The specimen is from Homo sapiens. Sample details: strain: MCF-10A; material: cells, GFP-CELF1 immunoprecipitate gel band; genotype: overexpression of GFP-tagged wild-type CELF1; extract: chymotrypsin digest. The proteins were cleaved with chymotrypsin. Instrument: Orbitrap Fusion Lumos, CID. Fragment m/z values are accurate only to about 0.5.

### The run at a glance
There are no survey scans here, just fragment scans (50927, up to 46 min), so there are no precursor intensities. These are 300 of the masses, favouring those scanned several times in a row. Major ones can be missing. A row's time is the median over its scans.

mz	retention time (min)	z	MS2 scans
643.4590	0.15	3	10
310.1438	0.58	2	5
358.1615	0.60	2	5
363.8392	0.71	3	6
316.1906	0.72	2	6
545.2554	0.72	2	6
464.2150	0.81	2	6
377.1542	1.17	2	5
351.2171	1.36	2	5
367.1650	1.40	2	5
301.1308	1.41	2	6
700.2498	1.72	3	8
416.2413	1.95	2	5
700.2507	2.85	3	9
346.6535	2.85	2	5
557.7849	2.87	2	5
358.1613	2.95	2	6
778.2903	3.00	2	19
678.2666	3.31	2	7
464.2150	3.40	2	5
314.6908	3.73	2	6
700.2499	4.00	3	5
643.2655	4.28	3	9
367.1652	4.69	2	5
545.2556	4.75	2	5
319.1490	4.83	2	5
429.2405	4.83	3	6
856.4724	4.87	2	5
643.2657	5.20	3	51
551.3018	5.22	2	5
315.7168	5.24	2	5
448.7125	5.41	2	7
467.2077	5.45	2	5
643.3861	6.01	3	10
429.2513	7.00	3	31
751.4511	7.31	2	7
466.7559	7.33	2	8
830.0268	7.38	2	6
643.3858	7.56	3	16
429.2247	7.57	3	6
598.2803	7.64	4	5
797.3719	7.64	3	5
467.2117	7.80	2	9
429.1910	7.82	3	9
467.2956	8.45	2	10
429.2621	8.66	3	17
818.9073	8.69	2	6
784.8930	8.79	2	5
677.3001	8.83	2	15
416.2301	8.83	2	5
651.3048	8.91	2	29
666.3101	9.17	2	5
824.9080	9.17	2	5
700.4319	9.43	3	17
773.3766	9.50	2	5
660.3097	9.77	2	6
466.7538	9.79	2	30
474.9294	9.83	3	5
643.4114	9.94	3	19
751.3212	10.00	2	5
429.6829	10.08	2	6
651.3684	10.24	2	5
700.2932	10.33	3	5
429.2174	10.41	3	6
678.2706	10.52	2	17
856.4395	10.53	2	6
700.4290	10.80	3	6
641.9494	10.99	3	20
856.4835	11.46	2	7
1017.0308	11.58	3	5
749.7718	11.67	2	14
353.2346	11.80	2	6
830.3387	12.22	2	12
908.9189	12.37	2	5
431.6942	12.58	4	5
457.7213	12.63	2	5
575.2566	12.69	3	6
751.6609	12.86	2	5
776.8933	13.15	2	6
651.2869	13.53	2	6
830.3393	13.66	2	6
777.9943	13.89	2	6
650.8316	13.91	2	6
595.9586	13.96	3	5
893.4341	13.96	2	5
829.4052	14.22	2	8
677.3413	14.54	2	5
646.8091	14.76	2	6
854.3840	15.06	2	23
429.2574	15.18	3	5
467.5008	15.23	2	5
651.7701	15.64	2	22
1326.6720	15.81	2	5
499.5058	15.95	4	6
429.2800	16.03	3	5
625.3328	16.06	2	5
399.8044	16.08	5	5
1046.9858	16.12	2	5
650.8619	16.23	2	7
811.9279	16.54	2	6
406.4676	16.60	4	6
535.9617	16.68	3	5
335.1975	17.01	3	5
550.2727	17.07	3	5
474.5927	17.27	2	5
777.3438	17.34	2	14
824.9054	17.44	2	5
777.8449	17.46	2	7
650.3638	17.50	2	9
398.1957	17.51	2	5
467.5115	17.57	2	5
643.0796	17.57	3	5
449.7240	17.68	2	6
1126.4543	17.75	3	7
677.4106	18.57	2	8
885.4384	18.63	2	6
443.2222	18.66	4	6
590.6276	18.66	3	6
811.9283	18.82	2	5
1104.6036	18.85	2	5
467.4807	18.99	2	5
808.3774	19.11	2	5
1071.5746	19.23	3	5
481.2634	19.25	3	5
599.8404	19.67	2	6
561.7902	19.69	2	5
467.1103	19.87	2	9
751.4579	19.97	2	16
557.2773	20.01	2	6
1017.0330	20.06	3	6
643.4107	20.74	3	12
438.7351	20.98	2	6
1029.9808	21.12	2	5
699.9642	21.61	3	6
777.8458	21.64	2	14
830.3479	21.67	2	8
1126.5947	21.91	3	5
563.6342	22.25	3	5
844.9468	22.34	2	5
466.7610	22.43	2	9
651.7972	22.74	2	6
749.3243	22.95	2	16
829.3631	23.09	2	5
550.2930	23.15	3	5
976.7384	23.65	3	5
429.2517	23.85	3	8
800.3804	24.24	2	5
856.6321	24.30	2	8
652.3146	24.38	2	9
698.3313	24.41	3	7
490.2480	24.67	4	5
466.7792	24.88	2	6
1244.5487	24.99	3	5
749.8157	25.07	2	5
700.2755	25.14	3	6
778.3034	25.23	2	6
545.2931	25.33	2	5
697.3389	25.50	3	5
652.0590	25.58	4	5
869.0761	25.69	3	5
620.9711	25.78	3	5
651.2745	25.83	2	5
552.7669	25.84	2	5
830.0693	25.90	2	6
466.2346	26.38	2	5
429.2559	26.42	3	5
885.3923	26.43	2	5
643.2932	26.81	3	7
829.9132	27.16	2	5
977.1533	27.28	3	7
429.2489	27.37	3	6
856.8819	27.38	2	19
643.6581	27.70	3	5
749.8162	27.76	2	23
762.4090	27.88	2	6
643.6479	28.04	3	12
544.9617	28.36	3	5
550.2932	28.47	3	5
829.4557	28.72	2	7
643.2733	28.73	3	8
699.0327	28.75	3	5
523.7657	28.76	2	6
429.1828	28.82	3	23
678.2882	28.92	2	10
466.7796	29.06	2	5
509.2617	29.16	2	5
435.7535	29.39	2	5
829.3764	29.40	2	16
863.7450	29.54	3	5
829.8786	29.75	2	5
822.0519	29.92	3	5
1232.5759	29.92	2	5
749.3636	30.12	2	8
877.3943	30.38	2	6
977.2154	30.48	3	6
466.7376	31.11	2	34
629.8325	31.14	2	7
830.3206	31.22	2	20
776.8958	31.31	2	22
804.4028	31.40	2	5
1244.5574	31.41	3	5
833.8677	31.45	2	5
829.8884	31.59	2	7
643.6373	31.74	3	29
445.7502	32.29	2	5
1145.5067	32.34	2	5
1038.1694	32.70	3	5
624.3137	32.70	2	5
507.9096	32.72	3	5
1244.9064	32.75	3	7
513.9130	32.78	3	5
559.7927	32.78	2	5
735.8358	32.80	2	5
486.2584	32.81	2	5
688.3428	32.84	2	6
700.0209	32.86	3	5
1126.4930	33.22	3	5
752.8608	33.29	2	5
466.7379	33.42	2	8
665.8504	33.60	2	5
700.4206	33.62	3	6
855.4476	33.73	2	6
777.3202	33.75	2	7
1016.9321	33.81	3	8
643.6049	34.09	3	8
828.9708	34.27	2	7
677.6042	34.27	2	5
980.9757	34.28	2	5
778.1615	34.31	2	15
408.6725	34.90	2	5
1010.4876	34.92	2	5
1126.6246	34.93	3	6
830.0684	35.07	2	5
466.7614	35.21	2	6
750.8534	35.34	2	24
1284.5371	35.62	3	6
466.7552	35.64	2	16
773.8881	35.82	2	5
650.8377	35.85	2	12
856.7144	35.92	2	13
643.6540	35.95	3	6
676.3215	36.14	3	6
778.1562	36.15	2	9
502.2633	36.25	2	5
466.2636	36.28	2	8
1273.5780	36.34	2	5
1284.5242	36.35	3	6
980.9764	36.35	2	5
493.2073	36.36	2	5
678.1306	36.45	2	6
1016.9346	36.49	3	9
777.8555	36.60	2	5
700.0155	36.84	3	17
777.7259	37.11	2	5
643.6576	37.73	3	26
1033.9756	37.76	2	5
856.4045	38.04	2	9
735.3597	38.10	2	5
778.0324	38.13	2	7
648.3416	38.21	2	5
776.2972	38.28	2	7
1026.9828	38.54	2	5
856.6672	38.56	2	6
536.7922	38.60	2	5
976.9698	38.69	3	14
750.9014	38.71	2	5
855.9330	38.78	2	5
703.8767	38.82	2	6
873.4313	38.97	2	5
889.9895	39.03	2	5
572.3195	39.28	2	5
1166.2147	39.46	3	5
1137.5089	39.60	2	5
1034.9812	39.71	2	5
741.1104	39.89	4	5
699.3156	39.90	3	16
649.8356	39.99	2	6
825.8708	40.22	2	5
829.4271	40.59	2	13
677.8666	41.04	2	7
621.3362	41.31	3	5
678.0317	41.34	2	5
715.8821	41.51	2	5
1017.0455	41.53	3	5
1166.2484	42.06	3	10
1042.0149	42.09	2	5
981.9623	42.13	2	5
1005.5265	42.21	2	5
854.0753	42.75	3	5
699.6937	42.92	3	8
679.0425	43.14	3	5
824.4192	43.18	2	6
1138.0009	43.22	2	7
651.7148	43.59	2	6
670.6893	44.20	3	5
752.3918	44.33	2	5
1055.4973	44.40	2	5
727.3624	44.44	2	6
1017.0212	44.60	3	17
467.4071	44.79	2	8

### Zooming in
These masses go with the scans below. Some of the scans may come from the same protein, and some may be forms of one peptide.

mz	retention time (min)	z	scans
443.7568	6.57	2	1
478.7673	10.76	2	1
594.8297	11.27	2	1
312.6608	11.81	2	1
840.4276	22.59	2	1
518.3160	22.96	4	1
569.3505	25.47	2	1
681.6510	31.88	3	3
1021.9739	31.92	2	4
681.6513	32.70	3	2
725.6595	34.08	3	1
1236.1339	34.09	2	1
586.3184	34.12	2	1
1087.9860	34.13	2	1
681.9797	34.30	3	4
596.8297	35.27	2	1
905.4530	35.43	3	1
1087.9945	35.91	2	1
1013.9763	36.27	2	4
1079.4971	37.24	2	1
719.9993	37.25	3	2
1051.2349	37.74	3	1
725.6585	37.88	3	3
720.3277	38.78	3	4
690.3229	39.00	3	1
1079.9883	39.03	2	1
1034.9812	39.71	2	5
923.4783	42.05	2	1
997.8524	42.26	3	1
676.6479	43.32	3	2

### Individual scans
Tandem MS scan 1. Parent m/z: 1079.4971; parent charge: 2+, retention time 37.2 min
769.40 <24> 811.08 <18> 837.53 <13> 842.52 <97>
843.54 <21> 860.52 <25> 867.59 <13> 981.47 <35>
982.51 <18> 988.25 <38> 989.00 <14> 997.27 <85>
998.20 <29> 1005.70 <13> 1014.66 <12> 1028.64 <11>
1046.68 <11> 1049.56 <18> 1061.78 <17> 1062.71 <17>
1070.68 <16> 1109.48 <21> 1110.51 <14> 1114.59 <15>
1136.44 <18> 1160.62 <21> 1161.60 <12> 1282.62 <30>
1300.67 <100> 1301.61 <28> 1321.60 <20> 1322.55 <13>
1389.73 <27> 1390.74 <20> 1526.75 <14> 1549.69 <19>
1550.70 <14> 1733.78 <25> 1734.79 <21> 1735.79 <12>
Assigned peaks:
837.53	y_7
1049.56	y_9
1389.73	y_12
1526.75	y_13
769.40	b_7
981.47	b_9
1109.48	b_10
1321.60	b_12
1549.69	b_14
811.08	b_15(2+)
1733.78	b_16
867.59	b_16(2+)
997.27	b_18(2+)
1160.62	y_10-NH3
1070.68	precursor-H2O(2+)
982.51	b_9 iso1
1110.51	b_10 iso1
1161.60	y_10-NH3 iso1
1322.55	b_12 iso1
1390.74	y_12 iso1
1550.70	b_14 iso1
1734.79	b_16 iso1
Leading candidate: MNGTLDHPDQPDLDAIKMF (99%)

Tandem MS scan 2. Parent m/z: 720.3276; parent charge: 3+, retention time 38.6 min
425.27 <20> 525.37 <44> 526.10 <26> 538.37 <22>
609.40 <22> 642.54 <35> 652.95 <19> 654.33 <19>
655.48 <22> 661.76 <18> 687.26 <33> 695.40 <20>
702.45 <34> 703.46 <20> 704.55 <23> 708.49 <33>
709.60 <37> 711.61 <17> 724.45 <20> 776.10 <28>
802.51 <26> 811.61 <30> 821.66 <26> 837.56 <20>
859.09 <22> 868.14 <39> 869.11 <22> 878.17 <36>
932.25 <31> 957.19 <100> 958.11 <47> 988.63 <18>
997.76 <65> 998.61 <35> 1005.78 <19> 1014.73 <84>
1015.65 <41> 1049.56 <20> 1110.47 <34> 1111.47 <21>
Against scan 1, the neutral mass is about 0.98 Da heavier. Recurring here: that scan's b_18(2+), y_7 and y_9.
Assigned peaks:
425.27	y_3
538.37	y_4
609.40	y_5
724.45	y_6
837.56	y_7
1049.56	y_9
525.37	y_9(2+)
695.40	y_12(2+)
821.66	y_14(2+)
878.17	y_15(2+)
957.19	y_17(2+)
1014.73	y_18(2+)
1110.47	b_10
661.76	b_12(2+)
776.10	b_14(2+)
811.61	b_15(2+)
868.14	b_16(2+)
932.25	b_17(2+)
997.76	b_18(2+)
652.95	b_12-H2O(2+)
802.51	b_15-H2O(2+)
859.09	b_16-H2O(2+)
988.63	b_18-H2O(2+)
1111.47	b_10 iso1
Leading candidate: MN[+0.9840]GTLDHPDQPDLDAIKMF (85%) / none of these (15%)

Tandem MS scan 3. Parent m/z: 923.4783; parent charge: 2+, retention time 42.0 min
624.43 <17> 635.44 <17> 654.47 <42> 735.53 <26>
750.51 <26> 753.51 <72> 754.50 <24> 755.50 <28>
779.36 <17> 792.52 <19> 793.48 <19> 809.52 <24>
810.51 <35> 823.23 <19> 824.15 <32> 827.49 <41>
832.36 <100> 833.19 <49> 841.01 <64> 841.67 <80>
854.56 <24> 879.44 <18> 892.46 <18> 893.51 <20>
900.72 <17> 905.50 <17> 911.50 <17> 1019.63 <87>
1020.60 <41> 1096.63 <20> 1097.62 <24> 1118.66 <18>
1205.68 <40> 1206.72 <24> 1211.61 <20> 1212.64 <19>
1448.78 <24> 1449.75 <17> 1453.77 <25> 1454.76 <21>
Assigned peaks:
635.44	y_5
750.51	y_6
1019.63	y_9
1118.66	y_10
1205.68	y_11
1448.78	y_13
827.49	b_8
1096.63	b_11
1211.61	b_12
1453.77	b_14
841.01	b_16(2+)
624.43	b_6-NH3
809.52	b_8-H2O
911.50	b_9-NH3
1020.60	y_9 iso1
1206.72	y_11 iso1
1212.64	b_12 iso1
1449.75	y_13 iso1
1454.76	b_14 iso1
Leading candidate: IGNLNESVTPADLEKVF (99%)

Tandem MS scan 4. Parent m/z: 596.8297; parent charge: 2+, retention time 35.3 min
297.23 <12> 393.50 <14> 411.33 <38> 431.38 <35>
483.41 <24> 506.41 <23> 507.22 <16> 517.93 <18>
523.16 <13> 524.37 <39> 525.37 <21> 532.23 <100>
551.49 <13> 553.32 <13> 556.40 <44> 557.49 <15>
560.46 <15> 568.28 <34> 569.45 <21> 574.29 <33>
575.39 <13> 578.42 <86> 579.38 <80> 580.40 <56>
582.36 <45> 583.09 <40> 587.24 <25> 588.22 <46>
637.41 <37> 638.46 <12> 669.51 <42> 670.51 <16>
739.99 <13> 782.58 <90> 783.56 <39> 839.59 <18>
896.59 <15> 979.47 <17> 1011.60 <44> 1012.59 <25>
Assigned peaks:
297.23	y_2
411.33	y_4
524.37	y_5
637.41	y_6
556.40	b_6
669.51	b_7
782.58	b_8
839.59	b_9
896.59	b_10
1011.60	b_11
506.41	b_11(2+) or y_5-H2O
588.22	precursor-H2O(2+)
557.49	b_6 iso1
638.46	y_6 iso1
670.51	b_7 iso1
783.56	b_8 iso1
1012.59	b_11 iso1
Leading candidate: KGSLGILLGGDY (99%)

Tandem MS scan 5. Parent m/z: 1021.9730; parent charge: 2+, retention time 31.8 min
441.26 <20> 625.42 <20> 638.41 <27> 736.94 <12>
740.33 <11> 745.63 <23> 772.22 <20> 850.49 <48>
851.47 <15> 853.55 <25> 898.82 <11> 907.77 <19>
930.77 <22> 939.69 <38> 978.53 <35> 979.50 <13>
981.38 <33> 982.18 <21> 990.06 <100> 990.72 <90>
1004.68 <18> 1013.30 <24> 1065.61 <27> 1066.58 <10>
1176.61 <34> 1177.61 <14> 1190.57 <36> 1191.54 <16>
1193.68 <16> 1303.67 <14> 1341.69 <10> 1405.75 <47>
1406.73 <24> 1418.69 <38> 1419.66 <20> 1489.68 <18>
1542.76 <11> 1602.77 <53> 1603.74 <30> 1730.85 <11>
Assigned peaks:
441.26	y_3
625.42	y_5
740.33	y_6
853.55	y_7
1065.61	y_9
1193.68	y_10
1405.75	y_12
1542.76	y_13
772.22	y_13(2+)
638.41	b_6
850.49	b_8
978.53	b_9
1190.57	b_11
1303.67	b_12
1418.69	b_13
1489.68	b_14
745.63	b_14(2+)
1602.77	b_15
1730.85	b_16
939.69	b_17(2+)
1176.61	y_10-NH3
1013.30	precursor-H2O(2+)
851.47	b_8 iso1
979.50	b_9 iso1
1066.58	y_9 iso1
1177.61	y_10-NH3 iso1
1191.54	b_11 iso1
1406.73	y_12 iso1
1419.66	b_13 iso1
1603.74	b_15 iso1
Leading candidate: NGTLDHPDQPDLDAIKM[+15.9949]F (99%)

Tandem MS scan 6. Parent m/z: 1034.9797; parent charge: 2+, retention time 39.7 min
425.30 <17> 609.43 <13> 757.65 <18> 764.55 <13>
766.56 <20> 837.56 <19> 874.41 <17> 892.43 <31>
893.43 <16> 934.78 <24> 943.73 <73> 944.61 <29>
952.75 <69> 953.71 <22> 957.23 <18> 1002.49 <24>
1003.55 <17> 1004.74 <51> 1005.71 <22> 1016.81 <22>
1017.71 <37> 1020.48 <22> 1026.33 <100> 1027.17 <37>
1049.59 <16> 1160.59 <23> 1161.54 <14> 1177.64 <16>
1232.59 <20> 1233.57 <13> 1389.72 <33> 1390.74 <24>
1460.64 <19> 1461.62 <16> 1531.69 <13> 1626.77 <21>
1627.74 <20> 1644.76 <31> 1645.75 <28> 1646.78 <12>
Compared with scan 1, this peptide measures about 89.03 Da lighter. Recurring here: that scan's y_7, y_9 and y_12. Shifted by that mass, divided by the ion's charge: scan 1's b_9 to 892.43 (b_8 here), b_10 to 1020.48 (b_9 here), b_12 to 1232.59 (b_11 here), b_14 to 1460.64 (b_13 here), b_15(2+) to 766.56 (b_14(2+) here).
Assigned peaks:
425.30	y_3
609.43	y_5
837.56	y_7
1049.59	y_9
1177.64	y_10
1389.72	y_12
957.23	y_17(2+)
892.43	b_8
1020.48	b_9
1232.59	b_11
1460.64	b_13
1531.69	b_14
766.56	b_14(2+)
1644.76	b_15
1160.59	y_10-NH3
874.41	b_8-H2O
1002.49	b_9-H2O
1626.77	b_15-H2O
952.75	b_17(2+) or y_8
1026.33	precursor-H2O(2+)
893.43	b_8 iso1
1003.55	b_9-H2O iso1
1161.54	y_10-NH3 iso1
1233.57	b_11 iso1
1390.74	y_12 iso1
1461.62	b_13 iso1
1645.75	b_15 iso1
Leading candidate: [+42.0106]-NGTLDHPDQPDLDAIKMF (99%)

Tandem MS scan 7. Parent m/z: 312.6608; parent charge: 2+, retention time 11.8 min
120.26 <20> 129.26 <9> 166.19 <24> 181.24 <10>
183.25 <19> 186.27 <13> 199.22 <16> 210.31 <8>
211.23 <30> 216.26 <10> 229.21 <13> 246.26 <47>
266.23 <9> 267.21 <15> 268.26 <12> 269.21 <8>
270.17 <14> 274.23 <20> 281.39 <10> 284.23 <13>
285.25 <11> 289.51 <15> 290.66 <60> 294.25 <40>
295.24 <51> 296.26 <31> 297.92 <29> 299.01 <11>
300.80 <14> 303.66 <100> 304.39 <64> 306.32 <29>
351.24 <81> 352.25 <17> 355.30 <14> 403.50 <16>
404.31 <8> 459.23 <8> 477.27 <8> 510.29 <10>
Assigned peaks: nothing assigned
Leading candidate: no reliable match

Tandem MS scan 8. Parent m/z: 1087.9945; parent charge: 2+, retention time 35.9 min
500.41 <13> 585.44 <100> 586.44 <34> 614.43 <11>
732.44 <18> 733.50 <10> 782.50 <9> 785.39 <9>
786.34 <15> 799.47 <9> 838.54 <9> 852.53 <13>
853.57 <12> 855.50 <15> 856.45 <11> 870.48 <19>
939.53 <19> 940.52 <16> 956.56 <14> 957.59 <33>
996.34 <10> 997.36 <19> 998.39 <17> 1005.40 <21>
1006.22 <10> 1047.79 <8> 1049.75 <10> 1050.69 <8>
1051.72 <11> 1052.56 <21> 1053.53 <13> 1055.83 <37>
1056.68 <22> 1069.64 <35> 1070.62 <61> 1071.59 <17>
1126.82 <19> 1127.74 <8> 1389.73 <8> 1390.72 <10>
Assigned peaks:
1049.75	y_9
1389.73	y_12
785.39	b_7
997.36	b_9
939.53	b_17(2+)
1050.69	y_9 iso1
Leading candidate: M[+15.9949]NGTLDHPDQPDLDAIKMF selected as M+1 (85%) / none of these (15%)

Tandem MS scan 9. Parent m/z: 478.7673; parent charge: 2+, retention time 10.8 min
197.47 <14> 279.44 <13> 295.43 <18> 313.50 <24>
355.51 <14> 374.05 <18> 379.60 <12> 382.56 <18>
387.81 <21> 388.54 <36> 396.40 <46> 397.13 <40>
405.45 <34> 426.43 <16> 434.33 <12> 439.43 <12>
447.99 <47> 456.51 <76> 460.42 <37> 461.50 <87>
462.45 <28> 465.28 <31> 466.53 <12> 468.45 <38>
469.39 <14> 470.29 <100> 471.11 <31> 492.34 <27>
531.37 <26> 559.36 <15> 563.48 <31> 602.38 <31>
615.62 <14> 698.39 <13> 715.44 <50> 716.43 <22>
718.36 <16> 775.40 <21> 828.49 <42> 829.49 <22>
Assigned peaks:
531.37	y_4
602.38	y_5
715.44	y_6
828.49	y_7
355.51	b_3
426.43	b_4
563.48	b_5
396.40	b_7(2+)
698.39	y_6-NH3
716.43	y_6 iso1
829.49	y_7 iso1
Leading candidate: KILAHNNF (99%)

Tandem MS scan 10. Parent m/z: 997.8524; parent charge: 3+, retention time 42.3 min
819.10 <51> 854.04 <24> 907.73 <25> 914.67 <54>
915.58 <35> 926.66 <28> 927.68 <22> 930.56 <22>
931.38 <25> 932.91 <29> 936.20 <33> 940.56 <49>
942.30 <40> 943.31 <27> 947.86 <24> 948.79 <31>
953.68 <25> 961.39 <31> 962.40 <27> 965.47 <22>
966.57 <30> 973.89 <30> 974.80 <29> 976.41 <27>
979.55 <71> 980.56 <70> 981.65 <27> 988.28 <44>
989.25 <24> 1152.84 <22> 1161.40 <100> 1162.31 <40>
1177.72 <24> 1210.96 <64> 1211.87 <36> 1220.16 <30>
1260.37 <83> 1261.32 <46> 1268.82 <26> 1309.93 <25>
Assigned peaks:
926.66	y_8
1268.82	y_11
1161.40	y_20(2+)
1210.96	y_21(2+)
1260.37	y_22(2+)
1309.93	y_23(2+)
940.56	y_25(3+)
Leading candidate: TAAEVVVPRDQTPDENDQVIVKIIGHF selected as M+1 (55%) / none of these (45%)

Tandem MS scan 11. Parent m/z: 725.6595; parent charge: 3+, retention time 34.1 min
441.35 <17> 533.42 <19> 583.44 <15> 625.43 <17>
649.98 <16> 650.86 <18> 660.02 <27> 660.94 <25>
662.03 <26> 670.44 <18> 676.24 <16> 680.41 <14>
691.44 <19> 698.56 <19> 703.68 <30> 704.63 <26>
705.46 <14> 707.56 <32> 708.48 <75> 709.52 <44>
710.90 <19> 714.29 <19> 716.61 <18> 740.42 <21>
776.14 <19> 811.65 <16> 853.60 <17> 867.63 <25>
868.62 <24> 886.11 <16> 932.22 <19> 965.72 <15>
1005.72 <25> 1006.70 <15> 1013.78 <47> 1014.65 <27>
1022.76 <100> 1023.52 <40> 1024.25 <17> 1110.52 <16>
Compared with scan 2, this peptide measures about 16.00 Da heavier. Recurring here: that scan's b_10, b_12(2+), b_14(2+), b_15(2+) and b_17(2+). Shifted by that mass, divided by the ion's charge: that scan's b_18(2+) to 1005.72, y_3 to 441.35, y_5 to 625.43, y_6 to 740.42, y_7 to 853.60.
Assigned peaks:
441.35	y_3
625.43	y_5
740.42	y_6
853.60	y_7
533.42	y_9(2+)
703.68	y_12(2+)
886.11	y_15(2+)
1022.76	y_18(2+)
1110.52	b_10
662.03	b_12(2+)
776.14	b_14(2+)
811.65	b_15(2+)
932.22	b_17(2+)
1005.72	b_18(2+)
Leading candidate: MN[+0.9840]GTLDHPDQPDLDAIKM[+15.9949]F (70%) / MNGTLDHPDQ[+0.9840]PDLDAIKM[+15.9949]F (10%) / none of these (20%)
Too few site-determining ions to place the modification firmly.

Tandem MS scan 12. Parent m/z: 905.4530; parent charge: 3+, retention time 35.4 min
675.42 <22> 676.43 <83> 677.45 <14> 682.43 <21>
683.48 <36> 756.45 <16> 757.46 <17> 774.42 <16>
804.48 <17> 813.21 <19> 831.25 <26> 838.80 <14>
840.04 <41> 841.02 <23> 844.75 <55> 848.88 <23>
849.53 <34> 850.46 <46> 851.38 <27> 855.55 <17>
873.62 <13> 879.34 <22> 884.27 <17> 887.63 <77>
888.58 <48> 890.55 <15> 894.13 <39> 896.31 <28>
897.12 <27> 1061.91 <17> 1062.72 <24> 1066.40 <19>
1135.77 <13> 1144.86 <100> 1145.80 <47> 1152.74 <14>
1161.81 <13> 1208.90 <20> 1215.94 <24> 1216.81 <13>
Assigned peaks: nothing assigned
Leading candidate: none found

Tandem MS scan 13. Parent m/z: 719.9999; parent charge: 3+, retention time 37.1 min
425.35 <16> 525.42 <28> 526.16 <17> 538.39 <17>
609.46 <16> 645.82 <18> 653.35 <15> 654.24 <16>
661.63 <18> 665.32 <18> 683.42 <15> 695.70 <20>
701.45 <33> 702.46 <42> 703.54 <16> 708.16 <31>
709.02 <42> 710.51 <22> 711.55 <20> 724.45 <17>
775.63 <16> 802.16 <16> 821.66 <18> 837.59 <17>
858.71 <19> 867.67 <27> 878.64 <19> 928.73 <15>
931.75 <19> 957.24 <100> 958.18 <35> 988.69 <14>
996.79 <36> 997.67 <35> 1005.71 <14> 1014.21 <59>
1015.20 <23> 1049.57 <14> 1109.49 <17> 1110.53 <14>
Same neutral mass as scan 1, in a different charge state and at about the same time. Recurring here: that scan's b_10, b_16(2+), b_18(2+), y_7 and y_9.
Assigned peaks:
425.35	y_3
538.39	y_4
609.46	y_5
724.45	y_6
837.59	y_7
1049.57	y_9
525.42	y_9(2+)
695.70	y_12(2+)
821.66	y_14(2+)
928.73	y_16(2+)
957.24	y_17(2+)
1014.21	y_18(2+)
1109.49	b_10
661.63	b_12(2+)
775.63	b_14(2+)
867.67	b_16(2+)
931.75	b_17(2+)
996.79	b_18(2+)
665.32	b_18(3+)
709.02	b_13-H2O(2+)
1110.53	b_10 iso1
Leading candidate: MNGTLDHPDQPDLDAIKMF (99%)

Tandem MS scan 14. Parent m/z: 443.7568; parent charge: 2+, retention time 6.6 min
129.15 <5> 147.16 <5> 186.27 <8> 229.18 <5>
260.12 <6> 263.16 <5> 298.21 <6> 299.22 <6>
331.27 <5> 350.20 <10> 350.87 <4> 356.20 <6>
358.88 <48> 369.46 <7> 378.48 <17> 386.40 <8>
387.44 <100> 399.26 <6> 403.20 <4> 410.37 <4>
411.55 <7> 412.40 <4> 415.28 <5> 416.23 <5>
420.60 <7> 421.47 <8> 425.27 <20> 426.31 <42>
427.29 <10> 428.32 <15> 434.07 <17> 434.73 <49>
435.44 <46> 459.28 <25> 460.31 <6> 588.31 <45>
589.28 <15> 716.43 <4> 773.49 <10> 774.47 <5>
Assigned peaks:
459.28	y_4
588.31	y_5
716.43	y_6
358.88	y_6(2+)
773.49	y_7
387.44	y_7(2+)
428.32	b_4
229.18	y_2-NH3
410.37	b_4-H2O
378.48	b_7(2+) or y_7-H2O(2+)
434.73	precursor-H2O(2+)
460.31	y_4 iso1
589.28	y_5 iso1
774.47	y_7 iso1
Leading candidate: IGKEGRNL (99%)

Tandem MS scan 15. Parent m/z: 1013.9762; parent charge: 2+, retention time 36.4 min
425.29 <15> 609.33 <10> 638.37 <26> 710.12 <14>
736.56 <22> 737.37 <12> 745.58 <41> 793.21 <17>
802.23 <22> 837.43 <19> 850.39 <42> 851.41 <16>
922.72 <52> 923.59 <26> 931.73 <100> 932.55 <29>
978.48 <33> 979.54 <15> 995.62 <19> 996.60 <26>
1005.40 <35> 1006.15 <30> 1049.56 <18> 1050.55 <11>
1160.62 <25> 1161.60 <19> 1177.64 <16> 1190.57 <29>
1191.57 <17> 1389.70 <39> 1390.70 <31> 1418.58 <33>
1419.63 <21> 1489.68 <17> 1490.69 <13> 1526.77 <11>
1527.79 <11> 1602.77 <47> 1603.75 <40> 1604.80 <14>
Relative to scan 5, the neutral mass is about 15.99 Da lighter. Shared peaks include that scan's b_6, b_8, b_9, b_11, b_13, b_14, b_14(2+) and b_15. Shifted by that mass, divided by the ion's charge: scan 5's b_17(2+) to 931.73, y_3 to 425.29, y_5 to 609.33, y_7 to 837.43, y_9 to 1049.56.
Assigned peaks:
425.29	y_3
609.33	y_5
837.43	y_7
1049.56	y_9
1177.64	y_10
1389.70	y_12
1526.77	y_13
638.37	b_6
850.39	b_8
978.48	b_9
1190.57	b_11
1418.58	b_13
710.12	b_13(2+)
1489.68	b_14
745.58	b_14(2+)
1602.77	b_15
931.73	b_17(2+)
1160.62	y_10-NH3
1005.40	precursor-H2O(2+)
851.41	b_8 iso1
979.54	b_9 iso1
1050.55	y_9 iso1
1161.60	y_10-NH3 iso1
1191.57	b_11 iso1
1390.70	y_12 iso1
1419.63	b_13 iso1
1490.69	b_14 iso1
1527.79	y_13 iso1
1603.75	b_15 iso1
Leading candidate: NGTLDHPDQPDLDAIKMF (99%)

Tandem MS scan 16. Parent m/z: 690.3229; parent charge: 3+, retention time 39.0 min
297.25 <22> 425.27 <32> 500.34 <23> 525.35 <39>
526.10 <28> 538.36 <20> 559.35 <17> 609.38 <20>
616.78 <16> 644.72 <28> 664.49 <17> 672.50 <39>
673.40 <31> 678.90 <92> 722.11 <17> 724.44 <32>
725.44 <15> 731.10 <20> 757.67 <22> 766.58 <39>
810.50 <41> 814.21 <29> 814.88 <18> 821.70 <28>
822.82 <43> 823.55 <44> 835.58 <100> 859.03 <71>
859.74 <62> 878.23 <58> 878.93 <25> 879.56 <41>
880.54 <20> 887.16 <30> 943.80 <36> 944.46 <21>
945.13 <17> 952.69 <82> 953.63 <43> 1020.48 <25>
Same neutral mass as scan 6, at another charge. The peaks in common include scan 6's b_9, b_14(2+), y_3 and y_5.
Assigned peaks:
297.25	y_2
425.27	y_3
538.36	y_4
609.38	y_5
724.44	y_6
525.35	y_9(2+)
821.70	y_14(2+)
878.23	y_15(2+)
1020.48	b_9
559.35	b_10(2+)
616.78	b_11(2+)
731.10	b_13(2+)
766.58	b_14(2+)
822.82	b_15(2+)
887.16	b_16(2+)
664.49	b_12-H2O(2+)
722.11	b_13-H2O(2+)
757.67	b_14-H2O(2+)
814.21	b_15-H2O(2+)
952.69	b_17(2+) or y_8
725.44	y_6 iso1
Leading candidate: [+42.0106]-NGTLDHPDQPDLDAIKMF (99%)

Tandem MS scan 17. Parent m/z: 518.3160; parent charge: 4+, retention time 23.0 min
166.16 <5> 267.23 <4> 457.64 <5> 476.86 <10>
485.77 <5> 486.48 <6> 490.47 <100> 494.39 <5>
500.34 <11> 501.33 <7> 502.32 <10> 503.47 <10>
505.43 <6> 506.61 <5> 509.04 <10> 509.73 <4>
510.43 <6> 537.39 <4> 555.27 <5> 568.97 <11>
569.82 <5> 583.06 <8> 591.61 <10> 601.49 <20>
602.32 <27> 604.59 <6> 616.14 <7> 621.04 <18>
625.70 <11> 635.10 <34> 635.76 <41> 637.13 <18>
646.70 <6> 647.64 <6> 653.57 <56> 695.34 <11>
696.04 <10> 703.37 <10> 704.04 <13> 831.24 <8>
Assigned peaks:
568.97	y_10(2+)
625.70	y_11(2+)
831.24	y_16(2+)
621.04	y_18(3+)
637.13	b_7
Leading candidate: IPAQAVGAIIGKKGQHIKQL (90%)

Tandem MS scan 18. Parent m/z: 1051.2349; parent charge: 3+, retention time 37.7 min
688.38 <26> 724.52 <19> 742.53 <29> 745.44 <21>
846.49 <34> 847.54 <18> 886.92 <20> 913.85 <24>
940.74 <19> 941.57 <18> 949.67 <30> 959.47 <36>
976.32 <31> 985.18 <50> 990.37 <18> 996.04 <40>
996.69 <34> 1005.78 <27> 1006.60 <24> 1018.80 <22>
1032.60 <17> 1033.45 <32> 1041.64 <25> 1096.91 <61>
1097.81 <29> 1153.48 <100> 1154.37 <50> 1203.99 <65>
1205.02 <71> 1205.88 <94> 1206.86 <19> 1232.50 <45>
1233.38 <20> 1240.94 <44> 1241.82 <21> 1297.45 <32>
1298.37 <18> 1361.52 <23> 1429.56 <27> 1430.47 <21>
Assigned peaks:
688.38	y_6
745.44	y_7
846.49	y_8
959.47	y_9
1205.02	y_22(2+)
1240.94	y_23(2+)
1297.45	y_24(2+)
1361.52	y_25(2+)
742.53	b_8
1096.91	b_21(2+)
1153.48	b_22(2+)
1203.99	b_23(2+)
1232.50	b_24(2+)
1429.56	b_28(2+)
996.04	b_29(3+)
724.52	b_8-H2O or b_15-H2O(2+)
886.92	y_16(2+) or b_26(3+)
847.54	y_8 iso1
Leading candidate: ASASIKIAPPETPDSKVRMVIITGPPEAQF selected as M+1 (90%)

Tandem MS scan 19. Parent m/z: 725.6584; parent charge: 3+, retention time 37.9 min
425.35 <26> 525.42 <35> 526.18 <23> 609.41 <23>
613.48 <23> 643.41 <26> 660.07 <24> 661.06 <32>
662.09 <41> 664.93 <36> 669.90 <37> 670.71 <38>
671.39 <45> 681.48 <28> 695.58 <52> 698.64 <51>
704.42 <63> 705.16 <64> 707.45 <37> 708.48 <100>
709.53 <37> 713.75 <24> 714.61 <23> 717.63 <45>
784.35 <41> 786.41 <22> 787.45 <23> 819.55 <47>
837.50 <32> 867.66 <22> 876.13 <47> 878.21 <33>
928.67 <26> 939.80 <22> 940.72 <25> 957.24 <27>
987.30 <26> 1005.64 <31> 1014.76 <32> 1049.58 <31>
Relative to scan 2, the neutral mass is about 15.99 Da heavier. Shared peaks include scan 2's y_5, y_7, y_9, y_9(2+), y_12(2+), y_15(2+), y_17(2+) and y_18(2+). Moved by the same mass, divided by the ion's charge: that scan's b_12(2+) to 669.90, b_15(2+) to 819.55, b_16(2+) to 876.13, b_17(2+) to 939.80, b_18(2+) to 1005.64.
Assigned peaks:
425.35	y_3
609.41	y_5
837.50	y_7
1049.58	y_9
525.42	y_9(2+)
695.58	y_12(2+)
878.21	y_15(2+)
928.67	y_16(2+)
957.24	y_17(2+)
1014.76	y_18(2+)
786.41	b_7
669.90	b_12(2+)
819.55	b_15(2+)
876.13	b_16(2+)
939.80	b_17(2+)
1005.64	b_18(2+)
Leading candidate: M[+15.9949]N[+0.9840]GTLDHPDQPDLDAIKMF (85%) / none of these (15%)

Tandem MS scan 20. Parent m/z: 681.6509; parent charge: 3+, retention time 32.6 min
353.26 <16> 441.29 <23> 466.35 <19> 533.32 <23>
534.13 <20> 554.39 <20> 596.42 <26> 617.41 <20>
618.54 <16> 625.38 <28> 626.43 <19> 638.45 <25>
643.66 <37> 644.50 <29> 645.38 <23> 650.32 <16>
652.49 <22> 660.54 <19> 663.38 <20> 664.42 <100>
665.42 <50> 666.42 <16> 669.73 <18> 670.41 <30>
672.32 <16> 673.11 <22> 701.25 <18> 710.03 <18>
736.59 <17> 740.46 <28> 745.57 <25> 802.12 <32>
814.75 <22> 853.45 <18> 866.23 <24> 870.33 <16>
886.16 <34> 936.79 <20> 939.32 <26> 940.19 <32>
The same neutral mass as scan 5, at another charge. Recurring here: scan 5's b_6, b_14(2+), y_3, y_5, y_6 and y_7.
Assigned peaks:
441.29	y_3
554.39	y_4
625.38	y_5
740.46	y_6
853.45	y_7
533.32	y_9(2+)
886.16	y_15(2+)
936.79	y_16(2+)
638.45	b_6
652.49	b_12(2+)
710.03	b_13(2+)
745.57	b_14(2+)
802.12	b_15(2+)
866.23	b_16(2+)
736.59	b_14-H2O(2+)
643.66	b_12-H2O(2+) or y_17(3+)
Leading candidate: NGTLDHPDQPDLDAIKM[+15.9949]F (99%)

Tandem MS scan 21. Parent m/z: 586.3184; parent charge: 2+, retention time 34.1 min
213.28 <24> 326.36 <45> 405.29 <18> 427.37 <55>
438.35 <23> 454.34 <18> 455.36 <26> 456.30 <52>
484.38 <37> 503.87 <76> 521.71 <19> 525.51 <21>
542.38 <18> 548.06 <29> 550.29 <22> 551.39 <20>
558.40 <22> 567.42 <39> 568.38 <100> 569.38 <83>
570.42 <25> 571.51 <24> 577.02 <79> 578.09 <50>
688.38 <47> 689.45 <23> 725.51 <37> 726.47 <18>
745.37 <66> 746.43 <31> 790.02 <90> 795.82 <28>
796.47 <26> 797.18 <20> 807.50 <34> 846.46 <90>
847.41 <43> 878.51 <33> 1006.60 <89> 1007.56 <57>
Assigned peaks:
688.38	y_6
745.37	y_7
846.46	y_8
213.28	b_2
326.36	b_3
427.37	b_4
484.38	b_5
807.50	b_8
878.51	b_9
1006.60	b_10
577.02	precursor-H2O(2+)
689.45	y_6 iso1
746.43	y_7 iso1
847.41	y_8 iso1
1007.56	b_10 iso1
Leading candidate: VIITGPPEAQF (99%)

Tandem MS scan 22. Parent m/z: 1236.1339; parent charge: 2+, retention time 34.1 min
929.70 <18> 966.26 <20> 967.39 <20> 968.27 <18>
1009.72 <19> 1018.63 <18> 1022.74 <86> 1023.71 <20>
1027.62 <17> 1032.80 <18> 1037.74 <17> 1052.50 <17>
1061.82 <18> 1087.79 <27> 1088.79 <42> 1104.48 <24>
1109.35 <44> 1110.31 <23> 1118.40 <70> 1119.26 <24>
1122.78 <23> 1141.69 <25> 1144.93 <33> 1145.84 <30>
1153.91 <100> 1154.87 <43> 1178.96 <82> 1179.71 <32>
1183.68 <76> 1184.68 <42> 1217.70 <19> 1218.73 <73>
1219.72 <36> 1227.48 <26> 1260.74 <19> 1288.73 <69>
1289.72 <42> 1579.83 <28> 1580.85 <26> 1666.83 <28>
Assigned peaks:
1183.68	y_12
1178.96	y_22(2+)
1027.62	b_9
1141.69	b_10
1288.73	b_11
1579.83	b_14
1666.83	b_15
1061.82	b_20(2+)
1260.74	a_11
1227.48	precursor-H2O(2+)
1184.68	y_12 iso1
1289.72	b_11 iso1
1580.85	b_14 iso1
Leading candidate: DLKERTNVANFPGHSGPITSIAF (90%)

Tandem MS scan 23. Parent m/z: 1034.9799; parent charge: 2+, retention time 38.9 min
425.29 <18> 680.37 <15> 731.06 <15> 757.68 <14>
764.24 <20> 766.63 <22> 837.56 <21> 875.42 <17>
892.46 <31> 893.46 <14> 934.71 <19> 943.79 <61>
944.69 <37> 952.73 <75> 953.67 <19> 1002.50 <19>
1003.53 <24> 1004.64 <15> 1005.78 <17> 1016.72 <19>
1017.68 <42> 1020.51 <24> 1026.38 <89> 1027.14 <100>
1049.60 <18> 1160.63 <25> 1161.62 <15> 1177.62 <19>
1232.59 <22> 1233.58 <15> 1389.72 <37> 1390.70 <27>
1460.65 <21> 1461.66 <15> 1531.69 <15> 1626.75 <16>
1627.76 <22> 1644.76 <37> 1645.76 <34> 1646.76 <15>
The same precursor as scan 6. Recurring here: scan 6's b_14, b_14(2+), b_15, y_3, y_7, y_9, y_10 and y_12.
Assigned peaks:
425.29	y_3
837.56	y_7
1049.60	y_9
1177.62	y_10
1389.72	y_12
764.24	y_13(2+)
680.37	b_6
892.46	b_8
1020.51	b_9
1232.59	b_11
1460.65	b_13
731.06	b_13(2+)
1531.69	b_14
766.63	b_14(2+)
1644.76	b_15
1160.63	y_10-NH3
875.42	b_8-NH3
1002.50	b_9-H2O
1003.53	b_9-NH3
1626.75	b_15-H2O
1627.76	b_15-NH3
952.73	b_17(2+) or y_8
1026.38	precursor-H2O(2+)
893.46	b_8 iso1
1004.64	b_9-NH3 iso1
1161.62	y_10-NH3 iso1
1233.58	b_11 iso1
1390.70	y_12 iso1
1461.66	b_13 iso1
1645.76	b_15 iso1
Leading candidate: [+42.0106]-NGTLDHPDQPDLDAIKMF (99%)

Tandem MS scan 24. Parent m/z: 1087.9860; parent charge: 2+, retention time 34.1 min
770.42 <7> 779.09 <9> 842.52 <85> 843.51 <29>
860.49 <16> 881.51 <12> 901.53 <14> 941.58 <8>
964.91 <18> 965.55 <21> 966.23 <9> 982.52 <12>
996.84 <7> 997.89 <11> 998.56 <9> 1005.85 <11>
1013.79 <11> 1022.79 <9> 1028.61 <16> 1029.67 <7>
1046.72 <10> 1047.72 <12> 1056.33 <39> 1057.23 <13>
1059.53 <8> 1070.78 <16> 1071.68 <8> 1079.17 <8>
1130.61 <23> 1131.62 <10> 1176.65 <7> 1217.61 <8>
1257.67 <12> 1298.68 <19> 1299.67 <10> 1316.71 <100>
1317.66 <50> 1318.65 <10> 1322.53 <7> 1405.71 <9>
Compared with scan 5, this peptide measures about 132.03 Da heavier. Recurring here: scan 5's y_12. Moved by the same mass: scan 5's b_6 to 770.42 (b_7 here), b_8 to 982.52 (b_9 here), b_11 to 1322.53 (b_12 here).
Assigned peaks:
1405.71	y_12
964.91	y_17(2+)
1022.79	y_18(2+)
770.42	b_7
982.52	b_9
1322.53	b_12
1176.65	y_10-NH3
1079.17	precursor-H2O(2+)
Leading candidate: MN[+0.9840]GTLDHPDQPDLDAIKM[+15.9949]F (50%) / none of these (50%)

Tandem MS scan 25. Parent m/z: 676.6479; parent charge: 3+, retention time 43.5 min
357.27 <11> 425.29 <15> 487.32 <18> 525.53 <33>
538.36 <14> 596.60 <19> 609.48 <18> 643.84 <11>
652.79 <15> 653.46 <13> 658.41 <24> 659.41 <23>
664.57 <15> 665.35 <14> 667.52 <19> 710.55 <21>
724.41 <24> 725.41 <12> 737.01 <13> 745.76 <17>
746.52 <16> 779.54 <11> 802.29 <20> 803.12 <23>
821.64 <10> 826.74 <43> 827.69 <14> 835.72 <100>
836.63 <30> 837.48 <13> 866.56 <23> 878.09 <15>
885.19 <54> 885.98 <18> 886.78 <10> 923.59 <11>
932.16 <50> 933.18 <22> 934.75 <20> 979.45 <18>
Relative to scan 15, the neutral mass is about 0.98 Da heavier. Shared peaks include that scan's b_13(2+), b_14(2+), b_17(2+), y_3 and y_5.
Assigned peaks:
425.29	y_3
538.36	y_4
609.48	y_5
724.41	y_6
525.53	y_9(2+)
821.64	y_14(2+)
878.09	y_15(2+)
979.45	b_9
596.60	b_11(2+)
652.79	b_12(2+)
710.55	b_13(2+)
745.76	b_14(2+)
802.29	b_15(2+)
866.56	b_16(2+)
932.16	b_17(2+)
737.01	b_14-H2O(2+)
725.41	y_6 iso1
Leading candidate: N[+0.9840]GTLDHPDQPDLDAIKMF (98%)

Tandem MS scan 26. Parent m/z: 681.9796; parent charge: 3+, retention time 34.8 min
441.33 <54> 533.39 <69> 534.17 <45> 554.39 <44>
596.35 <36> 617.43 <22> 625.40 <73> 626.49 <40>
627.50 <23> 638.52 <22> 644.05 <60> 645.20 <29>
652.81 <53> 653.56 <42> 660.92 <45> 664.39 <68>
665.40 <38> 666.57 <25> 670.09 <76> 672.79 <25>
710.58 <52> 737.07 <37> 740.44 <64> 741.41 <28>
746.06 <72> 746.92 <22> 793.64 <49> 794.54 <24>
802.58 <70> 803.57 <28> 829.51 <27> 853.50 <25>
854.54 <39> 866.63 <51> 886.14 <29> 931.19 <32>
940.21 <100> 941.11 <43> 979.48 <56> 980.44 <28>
Relative to scan 5, the neutral mass is about 0.99 Da heavier. Shared peaks include that scan's b_14(2+), y_3, y_5, y_6 and y_7.
Assigned peaks:
441.33	y_3
554.39	y_4
625.40	y_5
740.44	y_6
853.50	y_7
533.39	y_9(2+)
829.51	y_14(2+)
886.14	y_15(2+)
979.48	b_9
596.35	b_11(2+)
652.81	b_12(2+)
710.58	b_13(2+)
746.06	b_14(2+)
802.58	b_15(2+)
866.63	b_16(2+)
940.21	b_17(2+)
644.05	y_17(3+) or b_12-H2O(2+)
626.49	y_5 iso1
741.41	y_6 iso1
980.44	b_9 iso1
Leading candidate: N[+0.9840]GTLDHPDQPDLDAIKM[+15.9949]F (95%)

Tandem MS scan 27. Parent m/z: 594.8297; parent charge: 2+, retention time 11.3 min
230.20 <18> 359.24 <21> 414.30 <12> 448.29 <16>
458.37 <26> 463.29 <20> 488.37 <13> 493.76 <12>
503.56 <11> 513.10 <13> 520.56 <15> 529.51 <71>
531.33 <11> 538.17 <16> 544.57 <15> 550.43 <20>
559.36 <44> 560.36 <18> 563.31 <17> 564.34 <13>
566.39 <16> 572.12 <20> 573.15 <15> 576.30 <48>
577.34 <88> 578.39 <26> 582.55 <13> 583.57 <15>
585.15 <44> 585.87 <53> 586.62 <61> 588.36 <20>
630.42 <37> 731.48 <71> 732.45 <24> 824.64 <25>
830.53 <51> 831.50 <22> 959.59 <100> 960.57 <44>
Assigned peaks:
488.37	y_4
559.36	y_5
630.42	y_6
731.48	y_7
830.53	y_8
959.59	y_9
544.57	y_10(2+)
230.20	b_2
359.24	b_3
458.37	b_4
529.51	b_10(2+)
531.33	a_5
585.87	precursor-H2O(2+)
560.36	y_5 iso1
732.45	y_7 iso1
831.50	y_8 iso1
960.57	y_9 iso1
Leading candidate: TKEVTAAREAL (99%)

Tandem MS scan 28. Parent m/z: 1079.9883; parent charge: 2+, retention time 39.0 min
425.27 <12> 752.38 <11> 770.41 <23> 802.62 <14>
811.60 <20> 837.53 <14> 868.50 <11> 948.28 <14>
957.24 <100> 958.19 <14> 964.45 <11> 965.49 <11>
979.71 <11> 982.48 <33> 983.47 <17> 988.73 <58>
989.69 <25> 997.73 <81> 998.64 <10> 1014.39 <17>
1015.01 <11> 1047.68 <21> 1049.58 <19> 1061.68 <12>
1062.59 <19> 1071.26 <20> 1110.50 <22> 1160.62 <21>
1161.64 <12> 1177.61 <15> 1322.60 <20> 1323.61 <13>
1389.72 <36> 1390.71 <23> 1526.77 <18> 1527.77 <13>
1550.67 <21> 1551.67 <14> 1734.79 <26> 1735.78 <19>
The same neutral mass as scan 2, at another charge and at about the same time. The peaks in common include that scan's b_10, b_15(2+), b_18(2+), y_3, y_7, y_9 and y_17(2+).
Assigned peaks:
425.27	y_3
837.53	y_7
1049.58	y_9
1177.61	y_10
1389.72	y_12
1526.77	y_13
957.24	y_17(2+)
770.41	b_7
982.48	b_9
1110.50	b_10
1322.60	b_12
1550.67	b_14
811.60	b_15(2+)
1734.79	b_16
997.73	b_18(2+)
1160.62	y_10-NH3
752.38	b_7-H2O
964.45	b_9-H2O
965.49	b_9-NH3
988.73	b_18-H2O(2+)
1071.26	precursor-H2O(2+)
983.47	b_9 iso1
1161.64	y_10-NH3 iso1
1323.61	b_12 iso1
1390.71	y_12 iso1
1527.77	y_13 iso1
1551.67	b_14 iso1
1735.78	b_16 iso1
Leading candidate: MN[+0.9840]GTLDHPDQPDLDAIKMF (90%)

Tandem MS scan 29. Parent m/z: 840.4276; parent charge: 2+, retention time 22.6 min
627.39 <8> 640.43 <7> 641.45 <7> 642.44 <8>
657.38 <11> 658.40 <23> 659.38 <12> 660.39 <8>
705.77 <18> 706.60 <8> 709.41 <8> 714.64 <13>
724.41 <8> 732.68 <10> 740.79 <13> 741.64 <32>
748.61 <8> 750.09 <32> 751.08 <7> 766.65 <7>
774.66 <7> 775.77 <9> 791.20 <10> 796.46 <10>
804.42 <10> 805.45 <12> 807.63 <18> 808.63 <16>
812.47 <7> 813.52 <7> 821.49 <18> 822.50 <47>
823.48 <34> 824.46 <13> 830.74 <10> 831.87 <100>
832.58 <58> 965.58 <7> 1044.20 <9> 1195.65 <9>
Assigned peaks:
724.41	y_6
965.58	y_8
1195.65	y_10
750.09	b_13(2+)
831.87	precursor-H2O(2+)
Leading candidate: QKVETEIQRVSEAY (70%) / none of these (30%)

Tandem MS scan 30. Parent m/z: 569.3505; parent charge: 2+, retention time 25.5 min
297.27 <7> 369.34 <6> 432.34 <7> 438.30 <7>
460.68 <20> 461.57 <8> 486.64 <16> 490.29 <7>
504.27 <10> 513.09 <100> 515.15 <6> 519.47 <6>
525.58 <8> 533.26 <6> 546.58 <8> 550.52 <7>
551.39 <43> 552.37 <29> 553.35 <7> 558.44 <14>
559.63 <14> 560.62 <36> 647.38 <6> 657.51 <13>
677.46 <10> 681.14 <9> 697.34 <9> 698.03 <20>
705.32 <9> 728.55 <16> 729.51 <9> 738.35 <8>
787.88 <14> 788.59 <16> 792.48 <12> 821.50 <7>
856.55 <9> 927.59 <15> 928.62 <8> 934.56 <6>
Assigned peaks:
558.44	y_6
657.51	y_7
728.55	y_8
856.55	y_9
927.59	y_10
513.09	y_11(2+)
821.50	b_9
934.56	b_10
560.62	precursor-H2O(2+)
729.51	y_8 iso1
928.62	y_10 iso1
Leading candidate: IPAQAVGAIIGK (99%)

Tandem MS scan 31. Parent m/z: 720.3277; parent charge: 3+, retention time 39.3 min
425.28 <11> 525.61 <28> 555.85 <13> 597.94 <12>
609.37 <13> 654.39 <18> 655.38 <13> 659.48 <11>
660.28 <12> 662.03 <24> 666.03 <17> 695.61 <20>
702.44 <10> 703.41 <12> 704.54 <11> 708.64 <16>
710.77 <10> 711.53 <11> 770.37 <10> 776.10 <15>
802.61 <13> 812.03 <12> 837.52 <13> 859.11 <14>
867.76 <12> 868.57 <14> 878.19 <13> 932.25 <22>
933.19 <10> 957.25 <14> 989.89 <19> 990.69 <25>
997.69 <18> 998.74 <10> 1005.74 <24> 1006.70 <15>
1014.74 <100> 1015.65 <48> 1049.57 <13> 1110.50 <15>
Same precursor as scan 2. Recurring here: that scan's y_5, y_7, y_9, y_9(2+), y_12(2+), y_15(2+), y_17(2+) and y_18(2+).
Assigned peaks:
425.28	y_3
609.37	y_5
837.52	y_7
1049.57	y_9
525.61	y_9(2+)
695.61	y_12(2+)
878.19	y_15(2+)
957.25	y_17(2+)
1014.74	y_18(2+)
770.37	b_7
1110.50	b_10
555.85	b_10(2+)
662.03	b_12(2+)
776.10	b_14(2+)
932.25	b_17(2+)
997.69	b_18(2+)
859.11	b_16-H2O(2+)
Leading candidate: MN[+0.9840]GTLDHPDQPDLDAIKMF (85%) / none of these (15%)

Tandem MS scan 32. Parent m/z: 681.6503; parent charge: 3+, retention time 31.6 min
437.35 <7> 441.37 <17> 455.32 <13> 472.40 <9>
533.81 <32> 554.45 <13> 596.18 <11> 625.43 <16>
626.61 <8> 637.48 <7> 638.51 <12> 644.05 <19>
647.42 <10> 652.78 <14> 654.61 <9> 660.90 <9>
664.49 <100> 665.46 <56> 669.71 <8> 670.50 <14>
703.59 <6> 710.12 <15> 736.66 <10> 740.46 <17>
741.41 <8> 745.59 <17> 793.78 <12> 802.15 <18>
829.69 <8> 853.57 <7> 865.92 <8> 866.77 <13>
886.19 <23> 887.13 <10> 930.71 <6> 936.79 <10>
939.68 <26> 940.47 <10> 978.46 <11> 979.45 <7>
The same precursor as scan 20. The peaks in common include that scan's b_16(2+), y_3, y_4, y_5, y_6, y_7, y_15(2+) and y_16(2+).
Assigned peaks:
441.37	y_3
554.45	y_4
625.43	y_5
740.46	y_6
853.57	y_7
703.59	y_12(2+)
829.69	y_14(2+)
886.19	y_15(2+)
936.79	y_16(2+)
978.46	b_9
596.18	b_11(2+)
710.12	b_13(2+)
745.59	b_14(2+)
802.15	b_15(2+)
865.92	b_16(2+)
939.68	b_17(2+)
736.66	b_14-H2O(2+)
930.71	b_17-H2O(2+)
626.61	y_5 iso1
741.41	y_6 iso1
979.45	b_9 iso1
Leading candidate: NGTLDHPDQPDLDAIKM[+15.9949]F (99%)

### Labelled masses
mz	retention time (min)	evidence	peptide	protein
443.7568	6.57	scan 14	IGKEGRNL	IGF2BP1 (or a close relative)
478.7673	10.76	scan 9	KILAHNNF	IGF2BP1 (or a close relative)
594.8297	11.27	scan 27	TKEVTAAREAL	PRPF19
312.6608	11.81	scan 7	unknown	-
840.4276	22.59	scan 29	QKVETEIQRVSEAY (uncertain)	AMOT, if the peptide is right
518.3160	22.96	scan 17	IPAQAVGAIIGKKGQHIKQL	IGF2BP1
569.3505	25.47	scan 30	IPAQAVGAIIGK	IGF2BP1
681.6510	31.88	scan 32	NGTLDHPDQPDLDAIKM[+15.9949]F	CELF1
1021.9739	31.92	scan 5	NGTLDHPDQPDLDAIKM[+15.9949]F	CELF1
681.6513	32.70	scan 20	NGTLDHPDQPDLDAIKM[+15.9949]F	CELF1
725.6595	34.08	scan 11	MN[+0.9840]GTLDHPDQPDLDAIKM[+15.9949]F (uncertain)	CELF1, if the peptide is right
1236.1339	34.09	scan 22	DLKERTNVANFPGHSGPITSIAF	PRPF19
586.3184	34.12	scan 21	VIITGPPEAQF	IGF2BP1 (or a close relative)
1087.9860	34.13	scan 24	MN[+0.9840]GTLDHPDQPDLDAIKM[+15.9949]F (uncertain)	CELF1, if the peptide is right
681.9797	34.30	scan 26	N[+0.9840]GTLDHPDQPDLDAIKM[+15.9949]F	CELF1
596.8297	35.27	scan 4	KGSLGILLGGDY	AMOT
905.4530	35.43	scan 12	unknown	-
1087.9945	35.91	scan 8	M[+15.9949]NGTLDHPDQPDLDAIKMF selected as M+1	CELF1
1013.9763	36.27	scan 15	NGTLDHPDQPDLDAIKMF	CELF1
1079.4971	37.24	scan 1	MNGTLDHPDQPDLDAIKMF	CELF1
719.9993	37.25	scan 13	MNGTLDHPDQPDLDAIKMF	CELF1
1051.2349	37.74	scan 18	ASASIKIAPPETPDSKVRMVIITGPPEAQF selected as M+1	IGF2BP1
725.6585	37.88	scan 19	M[+15.9949]N[+0.9840]GTLDHPDQPDLDAIKMF	CELF1
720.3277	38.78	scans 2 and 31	MN[+0.9840]GTLDHPDQPDLDAIKMF	CELF1
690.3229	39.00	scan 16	[+42.0106]-NGTLDHPDQPDLDAIKMF	CELF1
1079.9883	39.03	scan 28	MN[+0.9840]GTLDHPDQPDLDAIKMF	CELF1
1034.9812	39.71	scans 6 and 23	[+42.0106]-NGTLDHPDQPDLDAIKMF	CELF1
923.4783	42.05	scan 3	IGNLNESVTPADLEKVF	IGF2BP1
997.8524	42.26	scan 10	TAAEVVVPRDQTPDENDQVIVKIIGHF selected as M+1 (uncertain)	IGF2BP1, if the peptide is right
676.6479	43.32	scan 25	N[+0.9840]GTLDHPDQPDLDAIKMF	CELF1

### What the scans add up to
- Scans 1, 2, 5, 6, 8, 13, 15, 16, 19, 20, 23, 25, 26, 28, 31 and 32: 2 peptides of CUGBP Elav-like family member 1 (CELF1, Q92879). These scans cover residues 1-19 of its 486 residues. Scans 11 and 24 may belong here too.
- Scans 3, 9, 14, 17, 18, 21 and 30: 7 peptides of Insulin-like growth factor 2 mRNA-binding protein 1 (IGF2BP1, Q9NZI8). These scans cover residues 6-22, 280-287, 292-299, 412-431 and 435-464 of its 577 residues. 3 of the peptides could also come from a close relative. Scan 10 may belong here too.
- Scans 22 and 27: 2 peptides of Pre-mRNA-processing factor 19 (PRPF19, Q9UMS4). These scans cover residues 121-131 and 378-400 of its 504 residues.